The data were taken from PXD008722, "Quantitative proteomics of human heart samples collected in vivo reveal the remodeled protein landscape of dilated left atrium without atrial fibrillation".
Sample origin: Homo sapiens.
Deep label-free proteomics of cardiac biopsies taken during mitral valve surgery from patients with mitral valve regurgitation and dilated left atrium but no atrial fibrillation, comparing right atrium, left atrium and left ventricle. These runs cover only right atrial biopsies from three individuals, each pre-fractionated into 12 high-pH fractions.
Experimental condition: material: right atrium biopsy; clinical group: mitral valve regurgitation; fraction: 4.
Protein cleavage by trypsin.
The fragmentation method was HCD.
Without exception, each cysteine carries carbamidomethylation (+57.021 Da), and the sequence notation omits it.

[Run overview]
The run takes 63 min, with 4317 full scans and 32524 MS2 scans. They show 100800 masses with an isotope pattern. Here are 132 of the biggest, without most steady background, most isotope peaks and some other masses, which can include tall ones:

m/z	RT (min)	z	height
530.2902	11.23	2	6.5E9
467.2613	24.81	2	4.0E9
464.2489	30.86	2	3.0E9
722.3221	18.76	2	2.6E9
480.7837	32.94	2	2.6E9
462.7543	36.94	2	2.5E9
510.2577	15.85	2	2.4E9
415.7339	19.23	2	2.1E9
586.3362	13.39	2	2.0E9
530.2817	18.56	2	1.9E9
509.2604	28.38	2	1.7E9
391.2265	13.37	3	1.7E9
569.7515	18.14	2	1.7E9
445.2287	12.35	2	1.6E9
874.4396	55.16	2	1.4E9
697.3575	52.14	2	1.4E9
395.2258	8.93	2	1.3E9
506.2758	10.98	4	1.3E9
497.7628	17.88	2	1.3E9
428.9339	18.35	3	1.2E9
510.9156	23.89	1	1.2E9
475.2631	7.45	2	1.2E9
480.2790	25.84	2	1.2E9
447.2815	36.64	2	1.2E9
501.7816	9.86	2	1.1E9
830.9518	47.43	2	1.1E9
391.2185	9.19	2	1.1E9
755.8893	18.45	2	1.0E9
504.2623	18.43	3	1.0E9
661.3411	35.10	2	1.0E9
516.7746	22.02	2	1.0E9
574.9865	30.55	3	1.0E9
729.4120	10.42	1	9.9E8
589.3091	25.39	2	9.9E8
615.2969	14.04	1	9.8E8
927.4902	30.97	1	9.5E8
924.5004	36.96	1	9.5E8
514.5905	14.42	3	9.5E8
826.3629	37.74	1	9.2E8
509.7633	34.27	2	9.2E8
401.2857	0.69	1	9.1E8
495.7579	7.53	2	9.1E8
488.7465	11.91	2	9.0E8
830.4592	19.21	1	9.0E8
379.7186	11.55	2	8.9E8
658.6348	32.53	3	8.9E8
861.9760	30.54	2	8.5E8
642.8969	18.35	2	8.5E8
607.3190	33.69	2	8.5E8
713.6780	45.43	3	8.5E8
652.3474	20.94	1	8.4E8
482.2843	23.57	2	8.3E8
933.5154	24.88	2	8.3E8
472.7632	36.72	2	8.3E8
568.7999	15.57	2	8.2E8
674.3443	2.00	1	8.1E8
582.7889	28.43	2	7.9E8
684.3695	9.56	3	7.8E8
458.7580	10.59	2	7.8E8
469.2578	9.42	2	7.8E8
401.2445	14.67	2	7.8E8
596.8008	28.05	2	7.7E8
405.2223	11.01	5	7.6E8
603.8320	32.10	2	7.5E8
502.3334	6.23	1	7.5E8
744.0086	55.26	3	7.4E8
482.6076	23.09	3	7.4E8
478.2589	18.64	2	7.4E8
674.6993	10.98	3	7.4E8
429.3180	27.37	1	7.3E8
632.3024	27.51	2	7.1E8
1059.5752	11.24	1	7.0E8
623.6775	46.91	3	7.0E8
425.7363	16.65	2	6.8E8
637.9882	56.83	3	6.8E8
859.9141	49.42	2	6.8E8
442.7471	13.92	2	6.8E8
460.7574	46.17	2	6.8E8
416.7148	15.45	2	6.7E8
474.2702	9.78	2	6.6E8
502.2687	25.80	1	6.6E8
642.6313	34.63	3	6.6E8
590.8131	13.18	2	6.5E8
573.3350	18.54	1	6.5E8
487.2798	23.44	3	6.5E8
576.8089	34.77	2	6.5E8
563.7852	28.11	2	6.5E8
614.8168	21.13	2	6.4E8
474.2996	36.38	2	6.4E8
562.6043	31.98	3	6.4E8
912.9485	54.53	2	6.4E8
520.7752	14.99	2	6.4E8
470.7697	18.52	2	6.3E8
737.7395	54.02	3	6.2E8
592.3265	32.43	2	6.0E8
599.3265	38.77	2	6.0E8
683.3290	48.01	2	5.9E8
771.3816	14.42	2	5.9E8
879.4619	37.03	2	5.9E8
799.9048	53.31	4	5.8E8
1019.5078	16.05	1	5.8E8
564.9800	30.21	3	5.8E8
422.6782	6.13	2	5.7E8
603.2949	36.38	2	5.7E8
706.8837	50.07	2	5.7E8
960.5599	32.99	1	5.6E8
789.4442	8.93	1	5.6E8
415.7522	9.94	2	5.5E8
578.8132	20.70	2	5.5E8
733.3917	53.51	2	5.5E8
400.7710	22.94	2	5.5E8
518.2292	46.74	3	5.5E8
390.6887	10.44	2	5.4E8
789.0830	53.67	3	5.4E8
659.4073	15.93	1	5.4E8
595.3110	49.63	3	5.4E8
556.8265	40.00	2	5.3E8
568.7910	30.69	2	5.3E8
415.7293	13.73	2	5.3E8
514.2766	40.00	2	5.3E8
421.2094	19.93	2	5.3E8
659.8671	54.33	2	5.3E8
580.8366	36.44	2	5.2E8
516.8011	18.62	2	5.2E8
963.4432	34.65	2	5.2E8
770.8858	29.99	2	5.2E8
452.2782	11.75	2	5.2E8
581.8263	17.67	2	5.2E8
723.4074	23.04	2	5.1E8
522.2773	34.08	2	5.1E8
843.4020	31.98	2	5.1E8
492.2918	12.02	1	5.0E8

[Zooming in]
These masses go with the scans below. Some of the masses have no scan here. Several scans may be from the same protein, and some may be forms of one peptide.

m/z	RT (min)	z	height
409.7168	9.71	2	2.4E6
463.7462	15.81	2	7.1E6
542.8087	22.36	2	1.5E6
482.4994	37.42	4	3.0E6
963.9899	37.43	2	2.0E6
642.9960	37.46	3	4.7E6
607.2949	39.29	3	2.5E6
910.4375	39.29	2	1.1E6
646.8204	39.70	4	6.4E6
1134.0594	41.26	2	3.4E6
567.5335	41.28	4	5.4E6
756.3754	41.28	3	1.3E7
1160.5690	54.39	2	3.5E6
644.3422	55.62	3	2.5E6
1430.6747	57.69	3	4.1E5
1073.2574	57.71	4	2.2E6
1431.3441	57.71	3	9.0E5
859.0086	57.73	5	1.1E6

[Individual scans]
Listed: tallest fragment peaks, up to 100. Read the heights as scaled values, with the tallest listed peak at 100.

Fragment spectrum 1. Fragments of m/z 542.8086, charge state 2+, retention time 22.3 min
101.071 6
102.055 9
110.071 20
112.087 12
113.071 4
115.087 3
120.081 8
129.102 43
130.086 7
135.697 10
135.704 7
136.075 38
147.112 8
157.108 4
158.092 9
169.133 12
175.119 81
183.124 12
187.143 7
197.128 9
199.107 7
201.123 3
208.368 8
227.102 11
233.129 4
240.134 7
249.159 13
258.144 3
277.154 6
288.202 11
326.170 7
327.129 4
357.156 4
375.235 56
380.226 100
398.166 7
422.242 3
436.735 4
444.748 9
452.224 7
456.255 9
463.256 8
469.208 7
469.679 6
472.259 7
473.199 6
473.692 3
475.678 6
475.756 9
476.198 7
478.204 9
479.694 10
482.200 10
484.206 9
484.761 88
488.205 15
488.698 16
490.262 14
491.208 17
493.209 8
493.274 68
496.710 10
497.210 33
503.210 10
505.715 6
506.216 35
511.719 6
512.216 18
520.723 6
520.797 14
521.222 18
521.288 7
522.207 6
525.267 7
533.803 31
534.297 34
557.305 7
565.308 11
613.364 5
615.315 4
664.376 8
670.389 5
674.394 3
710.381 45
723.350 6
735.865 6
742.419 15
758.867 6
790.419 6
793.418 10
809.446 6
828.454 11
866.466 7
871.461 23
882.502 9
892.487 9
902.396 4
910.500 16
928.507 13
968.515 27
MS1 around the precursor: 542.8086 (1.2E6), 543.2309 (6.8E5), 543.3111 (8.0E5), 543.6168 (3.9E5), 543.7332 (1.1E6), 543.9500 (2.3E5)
ID: VPEIRDVTR
Chance of being right: 99%
From: RuvB-like 2 (RUVBL2, Q9Y230)
Ion assignments:
102.055,immonium E
112.087,immonium R-NH3
157.108,y1-H2O
158.092,y1-NH3
169.133,a2
175.119,y1
197.128,b2
199.107,PE-CO internal
201.123,VT internal
227.102,PE internal
326.170,b3
375.235,y3
380.226,y6(2+)
444.748,y7(2+)
484.761,y8-NH3(2+)
490.262,y4
493.274,y8(2+)
533.803,precursor-H2O(2+)
534.297,precursor-NH3(2+)
710.381,b6
742.419,y6-NH3
809.446,b7
871.461,y7-NH3
882.502,a8
892.487,b8-H2O
910.500,b8
968.515,y8-NH3

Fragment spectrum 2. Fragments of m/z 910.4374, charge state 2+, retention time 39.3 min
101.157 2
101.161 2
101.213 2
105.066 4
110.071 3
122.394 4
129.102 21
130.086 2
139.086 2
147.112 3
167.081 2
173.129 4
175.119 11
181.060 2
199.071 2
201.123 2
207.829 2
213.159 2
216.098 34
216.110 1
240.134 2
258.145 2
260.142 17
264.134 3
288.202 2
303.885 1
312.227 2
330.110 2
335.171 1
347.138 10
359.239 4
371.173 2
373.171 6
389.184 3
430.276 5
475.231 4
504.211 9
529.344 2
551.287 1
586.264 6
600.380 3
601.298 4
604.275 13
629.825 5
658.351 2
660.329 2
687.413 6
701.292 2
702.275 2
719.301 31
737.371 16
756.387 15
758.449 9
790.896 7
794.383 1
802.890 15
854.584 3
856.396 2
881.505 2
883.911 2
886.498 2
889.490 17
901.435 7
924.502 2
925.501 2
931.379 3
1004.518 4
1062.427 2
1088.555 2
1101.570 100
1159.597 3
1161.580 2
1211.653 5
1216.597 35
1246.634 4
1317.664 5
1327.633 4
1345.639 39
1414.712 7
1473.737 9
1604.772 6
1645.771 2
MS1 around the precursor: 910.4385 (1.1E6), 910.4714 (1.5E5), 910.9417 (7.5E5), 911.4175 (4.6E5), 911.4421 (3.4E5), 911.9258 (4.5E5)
ID: SQMKEDPDMASAVAAIR
Chance of being right: 99%
From: Translation initiation factor eIF2B subunit alpha (EIF2B1, Q14232)
Ion assignments:
175.119,y1
199.071,b2-NH3
216.098,b2
240.134,KE-H2O internal
258.145,KE internal
260.142,MK internal
288.202,y2
330.110,b3-NH3
347.138,b3
359.239,y3
371.173,MKE-H2O internal
373.171,KED internal
389.184,MKE internal
430.276,y4
475.231,b4
504.211,MKED internal
529.344,y5
551.287,y11(2+)
586.264,b5-H2O
600.380,y6
604.275,b5
687.413,y7
701.292,b6-H2O
702.275,b6-NH3
719.301,b6
737.371,y14(2+)
758.449,y8
794.383,y15-NH3(2+)
802.890,y15(2+)
889.490,y9
901.435,precursor-H2O(2+)
931.379,b8
1004.518,y10
1062.427,b9
1101.570,y11
1216.597,y12
1327.633,y13-H2O
1345.639,y13
1473.737,y14
1604.772,y15

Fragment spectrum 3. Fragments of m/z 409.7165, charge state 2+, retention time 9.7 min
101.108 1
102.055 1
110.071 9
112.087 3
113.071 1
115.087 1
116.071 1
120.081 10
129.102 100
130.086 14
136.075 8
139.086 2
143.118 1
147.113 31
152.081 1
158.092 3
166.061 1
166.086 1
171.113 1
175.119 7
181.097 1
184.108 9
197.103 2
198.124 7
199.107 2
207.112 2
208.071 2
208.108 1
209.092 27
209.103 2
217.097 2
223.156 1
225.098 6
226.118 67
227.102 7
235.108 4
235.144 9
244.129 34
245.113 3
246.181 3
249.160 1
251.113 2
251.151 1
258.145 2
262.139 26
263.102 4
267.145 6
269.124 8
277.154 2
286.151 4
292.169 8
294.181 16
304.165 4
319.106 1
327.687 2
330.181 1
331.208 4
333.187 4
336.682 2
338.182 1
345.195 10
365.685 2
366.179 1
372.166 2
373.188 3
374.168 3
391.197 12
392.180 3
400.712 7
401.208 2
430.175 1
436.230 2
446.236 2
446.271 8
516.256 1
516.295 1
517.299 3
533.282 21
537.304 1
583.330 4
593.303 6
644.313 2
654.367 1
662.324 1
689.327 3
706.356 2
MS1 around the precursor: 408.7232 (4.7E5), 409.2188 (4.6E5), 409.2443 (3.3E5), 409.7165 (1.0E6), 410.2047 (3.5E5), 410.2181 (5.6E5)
ID: ERPGFGR
Chance of being right: 90%
From: ATP-dependent RNA helicase DDX3Y (DDX3Y, O15523)
Ion assignments:
102.055,a1
112.087,immonium R-NH3
120.081,immonium F
158.092,y1-NH3
175.119,y1
267.145,y5(2+)
269.124,b2-NH3
286.151,b2
336.682,y6-NH3(2+)
345.195,y6(2+)
366.179,b3-NH3
400.712,precursor-H2O(2+)
436.230,y4
516.256,y5-NH3
533.282,y5
644.313,b6

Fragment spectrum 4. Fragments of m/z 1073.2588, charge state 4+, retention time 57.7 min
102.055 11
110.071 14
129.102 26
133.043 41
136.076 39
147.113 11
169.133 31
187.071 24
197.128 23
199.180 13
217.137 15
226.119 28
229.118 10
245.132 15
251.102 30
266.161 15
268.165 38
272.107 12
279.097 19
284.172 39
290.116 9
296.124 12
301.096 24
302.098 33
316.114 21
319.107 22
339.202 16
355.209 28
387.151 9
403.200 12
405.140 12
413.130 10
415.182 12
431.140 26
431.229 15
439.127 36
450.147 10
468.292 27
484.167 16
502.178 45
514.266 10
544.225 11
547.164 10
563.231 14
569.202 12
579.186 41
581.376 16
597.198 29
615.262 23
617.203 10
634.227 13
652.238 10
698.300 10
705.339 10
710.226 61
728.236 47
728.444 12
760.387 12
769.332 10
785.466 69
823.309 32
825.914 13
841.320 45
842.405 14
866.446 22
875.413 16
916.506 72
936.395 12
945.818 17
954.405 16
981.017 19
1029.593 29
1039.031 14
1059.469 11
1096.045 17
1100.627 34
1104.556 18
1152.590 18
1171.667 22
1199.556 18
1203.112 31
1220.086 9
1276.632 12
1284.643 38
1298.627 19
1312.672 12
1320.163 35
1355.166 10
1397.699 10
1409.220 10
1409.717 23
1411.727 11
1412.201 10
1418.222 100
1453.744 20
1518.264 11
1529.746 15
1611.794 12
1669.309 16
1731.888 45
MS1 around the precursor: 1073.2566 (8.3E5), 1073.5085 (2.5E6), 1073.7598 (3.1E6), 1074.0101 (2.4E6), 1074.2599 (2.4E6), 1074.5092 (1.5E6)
ID: DYCGTMIIDGEEAPVAYTLDDTKPEGNYAAIMGFILAHK
Chance of being right: 99%
From: Amine oxidase [flavin-containing] B (MAOB, P27338)
Ion assignments:
102.055,immonium E
110.071,immonium H
129.102,y1-H2O
133.043,immonium C(cam)
136.076,immonium Y
147.113,y1
169.133,PV-CO internal
187.071,GE internal
197.128,PV internal
217.137,MI-CO internal
229.118,ID internal
245.132,MI internal
251.102,a2
266.161,y2-H2O
268.165,APV internal
272.107,GTM-H2O internal
279.097,b2
284.172,y2
290.116,GTM internal
301.096,CGT-H2O internal
302.098,DGE internal
316.114,GEE internal
319.107,CGT internal
339.202,APVA internal
355.209,y3
387.151,GEEA internal
403.200,GTMI internal
415.182,IDGE internal
431.140,DGEE internal
431.229,PVAY internal
439.127,b3
450.147,CGTM internal
468.292,y4
569.202,a5
579.186,b5-H2O
581.376,y5
597.198,b5
710.226,b6-H2O
728.236,b6
728.444,y6
785.466,y7
823.309,b7-H2O
841.320,b7
866.446,y16(2+)
916.506,y8
936.395,b8-H2O
945.818,y26(3+)
954.405,b8
981.017,y18(2+)
1029.593,y9
1096.045,y20(2+)
1100.627,y10
1152.590,y21(2+)
1171.667,y11
1203.112,y22(2+)
1284.643,y23(2+)
1320.163,y24(2+)
1409.220,y26-H2O(2+)
1409.717,y26-NH3(2+)
1418.222,y26(2+)
1453.744,y27(2+)
1518.264,y28(2+)
1731.888,y16

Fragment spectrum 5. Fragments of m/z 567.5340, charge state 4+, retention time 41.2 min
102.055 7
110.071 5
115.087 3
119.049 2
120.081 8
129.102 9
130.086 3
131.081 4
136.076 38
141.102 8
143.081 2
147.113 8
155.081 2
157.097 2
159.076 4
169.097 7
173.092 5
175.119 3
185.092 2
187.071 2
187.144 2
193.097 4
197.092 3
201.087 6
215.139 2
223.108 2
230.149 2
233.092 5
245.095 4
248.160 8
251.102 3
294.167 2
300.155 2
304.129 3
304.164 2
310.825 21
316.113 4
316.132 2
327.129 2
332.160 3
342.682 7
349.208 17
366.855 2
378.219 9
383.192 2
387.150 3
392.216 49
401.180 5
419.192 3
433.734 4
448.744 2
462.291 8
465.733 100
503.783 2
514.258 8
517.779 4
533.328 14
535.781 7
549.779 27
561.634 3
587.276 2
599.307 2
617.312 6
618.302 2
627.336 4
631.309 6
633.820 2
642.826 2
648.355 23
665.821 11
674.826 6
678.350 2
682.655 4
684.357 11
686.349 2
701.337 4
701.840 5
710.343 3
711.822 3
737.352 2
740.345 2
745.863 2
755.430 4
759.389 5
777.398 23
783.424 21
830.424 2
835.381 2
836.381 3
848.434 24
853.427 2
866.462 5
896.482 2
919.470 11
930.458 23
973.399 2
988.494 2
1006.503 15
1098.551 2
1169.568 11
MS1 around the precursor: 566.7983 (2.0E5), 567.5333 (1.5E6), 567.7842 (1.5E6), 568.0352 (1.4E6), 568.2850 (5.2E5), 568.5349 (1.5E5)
ID: HRGYLGVM[Oxidation]PAYSAAEDALTTK
Chance of being right: 99%
From: Ketimine reductase mu-crystallin (CRYM, Q14894)
Ion assignments:
102.055,immonium E
110.071,immonium H
115.087,AA-CO internal
129.102,y1-H2O
130.086,y1-NH3
131.081,SA-CO internal
136.076,immonium Y
141.102,PA-CO internal
143.081,AA internal
147.113,y1
157.097,GV internal
159.076,SA internal
169.097,PA internal
173.092,AE-CO internal
187.071,DA internal
187.144,LT-CO internal
201.087,AE internal
215.139,LT internal
223.108,YS-CO internal
230.149,y2-H2O
233.092,YS-H2O internal
245.095,M[Oxidation]P internal
248.160,y2
251.102,YS internal
294.167,b2
300.155,DAL internal
304.129,GVM[Oxidation] internal
310.825,b8(3+)
316.113,AED internal
316.132,M[Oxidation]PA internal
332.160,PAY internal
342.682,b6(2+)
349.208,y3
366.855,b10(3+)
387.150,AAED internal
392.216,b7(2+)
419.192,PAYS internal
462.291,y4
465.733,b8(2+)
533.328,y5
549.779,b10(2+)
627.336,b5
631.309,b11(2+)
648.355,y6
665.821,b12-H2O(2+)
674.826,b12(2+)
684.357,b6
701.337,b13-H2O(2+)
701.840,b13-H2O(2+) iso1
710.343,b13(2+)
737.352,b14-NH3(2+)
745.863,b14(2+)
755.430,a7
759.389,y7-H2O
777.398,y7
783.424,b7
830.424,y8-H2O
848.434,y8
866.462,b8-CH4SO
919.470,y9
930.458,b8
988.494,y10-H2O
1006.503,y10
1098.551,b10
1169.568,y11

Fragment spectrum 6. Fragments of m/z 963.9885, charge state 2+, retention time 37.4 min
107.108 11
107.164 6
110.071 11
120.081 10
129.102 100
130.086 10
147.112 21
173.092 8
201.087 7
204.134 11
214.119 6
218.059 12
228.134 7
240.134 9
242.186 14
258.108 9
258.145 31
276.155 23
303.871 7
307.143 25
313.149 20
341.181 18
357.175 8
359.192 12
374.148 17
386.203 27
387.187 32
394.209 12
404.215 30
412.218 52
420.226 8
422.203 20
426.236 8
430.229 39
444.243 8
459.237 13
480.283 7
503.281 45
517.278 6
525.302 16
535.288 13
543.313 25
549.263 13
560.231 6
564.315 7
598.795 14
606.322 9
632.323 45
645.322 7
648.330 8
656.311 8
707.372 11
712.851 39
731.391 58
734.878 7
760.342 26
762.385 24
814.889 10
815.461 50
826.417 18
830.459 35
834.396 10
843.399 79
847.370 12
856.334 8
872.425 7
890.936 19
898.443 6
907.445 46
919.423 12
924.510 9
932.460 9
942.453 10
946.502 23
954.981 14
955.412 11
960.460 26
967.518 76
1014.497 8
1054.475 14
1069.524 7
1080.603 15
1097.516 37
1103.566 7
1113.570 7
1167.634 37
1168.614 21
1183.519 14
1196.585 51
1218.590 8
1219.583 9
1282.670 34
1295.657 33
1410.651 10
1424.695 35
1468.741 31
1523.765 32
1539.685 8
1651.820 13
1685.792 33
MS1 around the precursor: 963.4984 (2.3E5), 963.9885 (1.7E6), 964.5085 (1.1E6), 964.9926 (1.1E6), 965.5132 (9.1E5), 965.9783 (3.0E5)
ID: IKGCWDSIHVVEVQEK
Chance of being right: 99%
From: F-actin-capping protein subunit beta (CAPZB, P47756)
Ion assignments:
110.071,immonium H
129.102,y1-H2O
130.086,y1-NH3
147.112,y1
218.059,GC internal
228.134,VQ internal
242.186,b2
258.108,QE internal
258.145,y2-H2O
276.155,y2
357.175,EVQ internal
386.203,y3-H2O
387.187,y3-NH3
404.215,y3
459.237,b4
503.281,y4
549.263,b9(2+)
598.795,b10(2+)
632.323,y5
645.322,b5
648.330,b11(2+)
712.851,b12(2+)
731.391,y6
734.878,y12(2+)
760.342,b6
762.385,b13(2+)
814.889,y13(2+)
826.417,b14(2+)
830.459,y7
834.396,y14-H2O(2+)
843.399,y14(2+)
847.370,b7
890.936,b15(2+)
898.443,y15-H2O(2+)
907.445,y15(2+)
932.460,a8
942.453,b8-H2O
954.981,precursor-H2O(2+)
960.460,b8
967.518,y8
1069.524,a9
1080.603,y9
1097.516,b9
1167.634,y10
1196.585,b10
1282.670,y11
1295.657,b11
1424.695,b12
1468.741,y12
1523.765,b13
1651.820,b14
1685.792,y14

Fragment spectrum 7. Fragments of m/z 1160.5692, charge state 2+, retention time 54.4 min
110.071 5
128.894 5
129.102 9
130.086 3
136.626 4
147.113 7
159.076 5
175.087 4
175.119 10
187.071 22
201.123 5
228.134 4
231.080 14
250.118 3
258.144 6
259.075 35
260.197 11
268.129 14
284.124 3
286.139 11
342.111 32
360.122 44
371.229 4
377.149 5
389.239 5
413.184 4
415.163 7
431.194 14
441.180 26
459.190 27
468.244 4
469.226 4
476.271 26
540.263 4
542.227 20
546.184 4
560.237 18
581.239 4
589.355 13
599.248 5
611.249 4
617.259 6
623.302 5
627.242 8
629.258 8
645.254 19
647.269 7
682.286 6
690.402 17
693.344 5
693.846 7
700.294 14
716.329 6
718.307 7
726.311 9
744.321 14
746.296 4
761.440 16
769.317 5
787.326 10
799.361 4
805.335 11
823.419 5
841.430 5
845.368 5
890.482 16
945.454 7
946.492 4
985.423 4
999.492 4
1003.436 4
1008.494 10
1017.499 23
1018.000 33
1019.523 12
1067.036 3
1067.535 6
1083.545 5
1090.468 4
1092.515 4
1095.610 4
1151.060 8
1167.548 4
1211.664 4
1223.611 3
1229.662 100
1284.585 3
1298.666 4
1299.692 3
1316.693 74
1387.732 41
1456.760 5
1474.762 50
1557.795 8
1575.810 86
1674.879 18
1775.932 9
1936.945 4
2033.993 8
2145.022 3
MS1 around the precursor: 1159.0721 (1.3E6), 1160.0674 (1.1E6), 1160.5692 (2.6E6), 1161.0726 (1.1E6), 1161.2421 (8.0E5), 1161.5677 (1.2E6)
ID: not identified

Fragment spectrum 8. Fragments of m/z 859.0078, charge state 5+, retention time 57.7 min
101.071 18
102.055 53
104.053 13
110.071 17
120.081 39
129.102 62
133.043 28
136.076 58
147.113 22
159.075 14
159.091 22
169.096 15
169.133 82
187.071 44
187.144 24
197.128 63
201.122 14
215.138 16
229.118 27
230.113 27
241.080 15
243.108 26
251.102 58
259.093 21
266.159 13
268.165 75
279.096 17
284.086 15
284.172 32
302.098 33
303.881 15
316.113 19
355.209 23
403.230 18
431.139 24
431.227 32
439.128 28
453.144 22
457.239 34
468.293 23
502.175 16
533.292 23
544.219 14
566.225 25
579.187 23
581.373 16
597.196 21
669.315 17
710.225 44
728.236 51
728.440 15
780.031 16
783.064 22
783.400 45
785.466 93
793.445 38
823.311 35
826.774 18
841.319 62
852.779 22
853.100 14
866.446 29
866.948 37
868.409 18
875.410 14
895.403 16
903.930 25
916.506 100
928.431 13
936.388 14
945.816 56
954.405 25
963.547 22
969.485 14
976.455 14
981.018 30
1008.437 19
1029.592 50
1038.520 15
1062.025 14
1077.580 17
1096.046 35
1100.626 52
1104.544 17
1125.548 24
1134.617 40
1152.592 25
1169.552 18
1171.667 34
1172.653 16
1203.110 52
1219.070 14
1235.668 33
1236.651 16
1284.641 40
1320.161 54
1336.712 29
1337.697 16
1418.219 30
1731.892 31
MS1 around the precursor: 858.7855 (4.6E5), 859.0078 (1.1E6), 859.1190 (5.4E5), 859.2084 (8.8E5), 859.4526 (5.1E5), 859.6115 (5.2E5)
ID: DYCGTMIIDGEEAPVAYTLDDTKPEGNYAAIMGFILAHK as its M+1 isotope
Chance of being right: 99%
From: Amine oxidase [flavin-containing] B (MAOB, P27338)
Ion assignments:
102.055,immonium E
104.053,immonium M
110.071,immonium H
120.081,immonium F
129.102,y1-H2O
133.043,immonium C(cam)
136.076,immonium Y
147.113,y1
159.075,GT internal
169.096,AP internal
169.133,PV-CO internal
187.071,GE internal
187.144,TL-CO internal
197.128,PV internal
201.122,ID-CO internal
215.138,TL internal
229.118,ID internal
241.080,EE-H2O internal
251.102,a2
259.093,EE internal
266.159,y2-H2O
268.165,APV internal
279.096,b2
284.086,DGE-H2O internal
284.172,y2
302.098,DGE internal
316.113,GEE internal
355.209,y3
431.139,DGEE internal
431.227,PVAY internal
439.128,b3
468.293,y4
579.187,b5-H2O
581.373,y5
597.196,b5
710.225,b6-H2O
728.236,b6
728.440,y6
785.466,y7
823.311,b7-H2O
841.319,b7
866.446,y16(2+)
866.948,y16(2+) iso1
916.506,y8
936.388,b8-H2O
945.816,y26(3+)
954.405,b8
981.018,y18(2+)
1029.592,y9
1096.046,y20(2+)
1100.626,y10
1152.592,y21(2+)
1171.667,y11
1203.110,y22(2+)
1284.641,y23(2+)
1320.161,y24(2+)
1418.219,y26(2+)
1731.892,y16

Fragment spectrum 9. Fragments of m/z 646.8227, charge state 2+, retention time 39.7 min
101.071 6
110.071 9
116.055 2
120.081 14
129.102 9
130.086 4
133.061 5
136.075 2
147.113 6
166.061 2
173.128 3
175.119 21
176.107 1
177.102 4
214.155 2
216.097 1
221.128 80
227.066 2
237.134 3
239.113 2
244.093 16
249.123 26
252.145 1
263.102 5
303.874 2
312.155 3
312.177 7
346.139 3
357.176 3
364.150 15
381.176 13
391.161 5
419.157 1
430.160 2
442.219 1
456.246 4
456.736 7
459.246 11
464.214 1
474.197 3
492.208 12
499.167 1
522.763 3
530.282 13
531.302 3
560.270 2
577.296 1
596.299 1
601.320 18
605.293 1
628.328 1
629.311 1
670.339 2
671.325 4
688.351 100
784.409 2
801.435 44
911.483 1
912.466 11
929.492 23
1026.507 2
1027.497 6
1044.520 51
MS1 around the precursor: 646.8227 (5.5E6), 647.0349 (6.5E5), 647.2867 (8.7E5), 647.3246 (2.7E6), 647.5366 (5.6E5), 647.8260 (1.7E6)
ID: TFDQISAAFHR
Chance of being right: 99%
From: Solute carrier family 2, facilitated glucose transporter member 4 (SLC2A4, P14672)
Ion assignments:
101.071,immonium Q
110.071,immonium H
120.081,immonium F
175.119,y1
216.097,DQ-CO internal
221.128,a2
244.093,DQ internal
249.123,b2
263.102,FD internal
312.177,y2
346.139,b3-H2O
357.176,DQI internal
364.150,b3
391.161,FDQ internal
442.219,y3-NH3
456.246,y8-H2O(2+)
456.736,y8-NH3(2+)
459.246,y3
464.214,a4
474.197,b4-H2O
492.208,b4
522.763,y9(2+)
530.282,y4
577.296,a5
596.299,y10(2+)
601.320,y5
605.293,b5
670.339,y6-H2O
671.325,y6-NH3
688.351,y6
784.409,y7-NH3
801.435,y7
911.483,y8-H2O
912.466,y8-NH3
929.492,y8
1026.507,y9-H2O
1027.497,y9-NH3
1044.520,y9

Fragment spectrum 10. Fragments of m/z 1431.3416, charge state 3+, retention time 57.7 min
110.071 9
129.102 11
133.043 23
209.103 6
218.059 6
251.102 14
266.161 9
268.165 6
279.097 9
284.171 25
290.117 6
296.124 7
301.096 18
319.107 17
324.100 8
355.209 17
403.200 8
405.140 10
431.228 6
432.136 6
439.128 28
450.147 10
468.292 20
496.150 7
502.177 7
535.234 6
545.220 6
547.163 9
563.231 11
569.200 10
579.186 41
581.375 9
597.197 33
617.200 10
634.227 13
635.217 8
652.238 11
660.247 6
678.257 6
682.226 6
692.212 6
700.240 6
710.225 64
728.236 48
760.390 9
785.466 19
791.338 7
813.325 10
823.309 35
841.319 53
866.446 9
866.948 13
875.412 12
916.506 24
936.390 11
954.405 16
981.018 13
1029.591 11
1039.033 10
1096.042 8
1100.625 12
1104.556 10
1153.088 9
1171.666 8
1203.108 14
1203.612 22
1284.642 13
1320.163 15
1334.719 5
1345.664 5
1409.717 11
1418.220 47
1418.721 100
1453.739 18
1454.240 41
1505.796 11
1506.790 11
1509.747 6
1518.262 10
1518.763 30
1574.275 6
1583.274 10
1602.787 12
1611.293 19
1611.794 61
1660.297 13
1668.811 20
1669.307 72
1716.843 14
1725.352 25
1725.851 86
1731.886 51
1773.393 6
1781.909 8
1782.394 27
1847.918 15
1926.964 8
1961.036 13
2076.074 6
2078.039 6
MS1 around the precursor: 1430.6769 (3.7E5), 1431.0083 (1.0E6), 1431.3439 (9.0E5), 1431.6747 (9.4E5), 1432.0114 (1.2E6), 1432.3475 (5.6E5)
ID: DYCGTMIIDGEEAPVAYTLDDTKPEGNYAAIMGFILAHK as its M+2 isotope
Chance of being right: 99%
From: Amine oxidase [flavin-containing] B (MAOB, P27338)
Ion assignments:
110.071,immonium H
129.102,y1-H2O
133.043,immonium C(cam)
209.103,AH internal
218.059,CG internal
251.102,a2
266.161,y2-H2O
268.165,APV internal
279.097,b2
284.171,y2
290.117,GTM internal
301.096,CGT-H2O internal
319.107,CGT internal
324.100,YC internal
355.209,y3
403.200,GTMI internal
431.228,PVAY internal
439.128,b3
450.147,CGTM internal
468.292,y4
496.150,b4
569.200,a5
579.186,b5-H2O
581.375,y5
597.197,b5
700.240,a6
710.225,b6-H2O
728.236,b6
785.466,y7
813.325,a7
823.309,b7-H2O
841.319,b7
866.446,y16(2+)
866.948,y16(2+) iso1
916.506,y8
936.390,b8-H2O
954.405,b8
981.018,y18(2+)
1029.591,y9
1096.042,y20(2+)
1100.625,y10
1171.666,y11
1203.108,y22(2+)
1203.612,y22(2+) iso1
1284.642,y23(2+)
1320.163,y24(2+)
1334.719,y12
1409.717,y26-NH3(2+)
1418.220,y26(2+)
1418.721,y26(2+) iso1
1453.739,y27(2+)
1454.240,y27(2+) iso1
1505.796,y14
1506.790,y14 iso1
1509.747,y28-NH3(2+)
1518.262,y28(2+)
1518.763,y28(2+) iso1
1574.275,y29-NH3(2+)
1602.787,y30-NH3(2+)
1611.293,y30(2+)
1611.794,y30(2+) iso1
1660.297,y31-NH3(2+)
1668.811,y31(2+)
1669.307,y31(2+) iso1
1716.843,y32-NH3(2+)
1725.352,y32(2+)
1725.851,y32(2+) iso1
1731.886,y16
1961.036,y18
2076.074,y19

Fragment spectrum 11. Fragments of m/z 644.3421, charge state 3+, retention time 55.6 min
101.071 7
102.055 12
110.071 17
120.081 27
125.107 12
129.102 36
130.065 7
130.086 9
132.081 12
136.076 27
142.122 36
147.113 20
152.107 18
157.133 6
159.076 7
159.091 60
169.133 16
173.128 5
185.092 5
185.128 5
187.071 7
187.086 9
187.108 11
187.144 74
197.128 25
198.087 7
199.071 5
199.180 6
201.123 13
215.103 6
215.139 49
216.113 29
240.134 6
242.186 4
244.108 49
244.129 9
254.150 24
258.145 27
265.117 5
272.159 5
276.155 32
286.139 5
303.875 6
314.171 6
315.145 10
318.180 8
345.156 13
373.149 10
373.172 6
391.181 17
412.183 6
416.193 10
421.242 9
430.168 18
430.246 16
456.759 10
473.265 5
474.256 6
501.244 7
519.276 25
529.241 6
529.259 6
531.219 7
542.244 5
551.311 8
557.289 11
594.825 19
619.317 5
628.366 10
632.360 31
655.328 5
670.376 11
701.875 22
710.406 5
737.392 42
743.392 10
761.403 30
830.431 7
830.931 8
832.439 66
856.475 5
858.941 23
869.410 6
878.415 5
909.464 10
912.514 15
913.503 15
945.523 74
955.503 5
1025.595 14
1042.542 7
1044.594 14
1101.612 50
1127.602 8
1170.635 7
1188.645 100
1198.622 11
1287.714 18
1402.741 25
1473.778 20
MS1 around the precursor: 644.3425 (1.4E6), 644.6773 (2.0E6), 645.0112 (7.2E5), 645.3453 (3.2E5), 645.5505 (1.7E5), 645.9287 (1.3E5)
ID: LTGWADVSGVLAELKDEK
Chance of being right: 99%
From: Solute carrier family 2, facilitated glucose transporter member 4 (SLC2A4, P14672)
Ion assignments:
102.055,immonium E
129.102,y1-H2O
130.086,y1-NH3
147.113,y1
157.133,LA-CO internal
159.076,TG internal
159.091,immonium W
185.128,LA internal
187.071,AD internal
187.108,VS internal
187.144,a2
197.128,b2-H2O
215.103,DV internal
215.139,b2
216.113,GW-CO internal
242.186,LK internal
244.108,GW internal
244.129,KD internal
254.150,b3-H2O
258.145,y2-H2O
272.159,b3
276.155,y2
286.139,ADV internal
314.171,LAE internal
315.145,GWA internal
345.156,TGW internal
373.149,WAD internal
373.172,y3-H2O
391.181,y3
416.193,TGWA internal
430.168,GWAD internal
473.265,y8(2+)
519.276,y4
551.311,y10(2+)
594.825,y11(2+)
632.360,y5
701.875,y13(2+)
737.392,y14(2+)
743.392,y6-H2O
761.403,y6
830.431,y15(2+)
830.931,y15(2+) iso1
832.439,y7
858.941,y16(2+)
869.410,b9-H2O
909.464,y17(2+)
945.523,y8
1044.594,y9
1101.612,y10
1188.645,y11
1287.714,y12
1402.741,y13
1473.778,y14

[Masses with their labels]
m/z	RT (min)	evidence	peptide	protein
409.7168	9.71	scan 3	ERPGFGR	DDX3Y
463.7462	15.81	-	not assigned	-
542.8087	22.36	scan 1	VPEIRDVTR	RUVBL2
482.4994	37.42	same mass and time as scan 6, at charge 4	IKGCWDSIHVVEVQEK	CAPZB
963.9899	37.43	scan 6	IKGCWDSIHVVEVQEK	CAPZB
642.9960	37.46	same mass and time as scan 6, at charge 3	IKGCWDSIHVVEVQEK	CAPZB
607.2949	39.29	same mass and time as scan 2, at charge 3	SQMKEDPDMASAVAAIR	EIF2B1
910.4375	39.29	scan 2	SQMKEDPDMASAVAAIR	EIF2B1
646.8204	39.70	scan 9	TFDQISAAFHR	SLC2A4
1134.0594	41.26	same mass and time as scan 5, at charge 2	HRGYLGVM[Oxidation]PAYSAAEDALTTK	CRYM
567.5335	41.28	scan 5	HRGYLGVM[Oxidation]PAYSAAEDALTTK	CRYM
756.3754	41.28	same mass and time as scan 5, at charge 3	HRGYLGVM[Oxidation]PAYSAAEDALTTK	CRYM
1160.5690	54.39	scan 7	not assigned	-
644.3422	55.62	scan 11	LTGWADVSGVLAELKDEK	SLC2A4
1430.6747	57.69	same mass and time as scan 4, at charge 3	DYCGTMIIDGEEAPVAYTLDDTKPEGNYAAIMGFILAHK	MAOB
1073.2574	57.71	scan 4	DYCGTMIIDGEEAPVAYTLDDTKPEGNYAAIMGFILAHK	MAOB
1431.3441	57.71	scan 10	DYCGTMIIDGEEAPVAYTLDDTKPEGNYAAIMGFILAHK as its M+2 isotope	MAOB
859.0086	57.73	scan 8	DYCGTMIIDGEEAPVAYTLDDTKPEGNYAAIMGFILAHK as its M+1 isotope	MAOB

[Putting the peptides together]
- Scans 9 and 11: 2 peptides of Solute carrier family 2, facilitated glucose transporter member 4 (SLC2A4, P14672). These scans cover residues 247-264 and 475-485 of its 509 residues.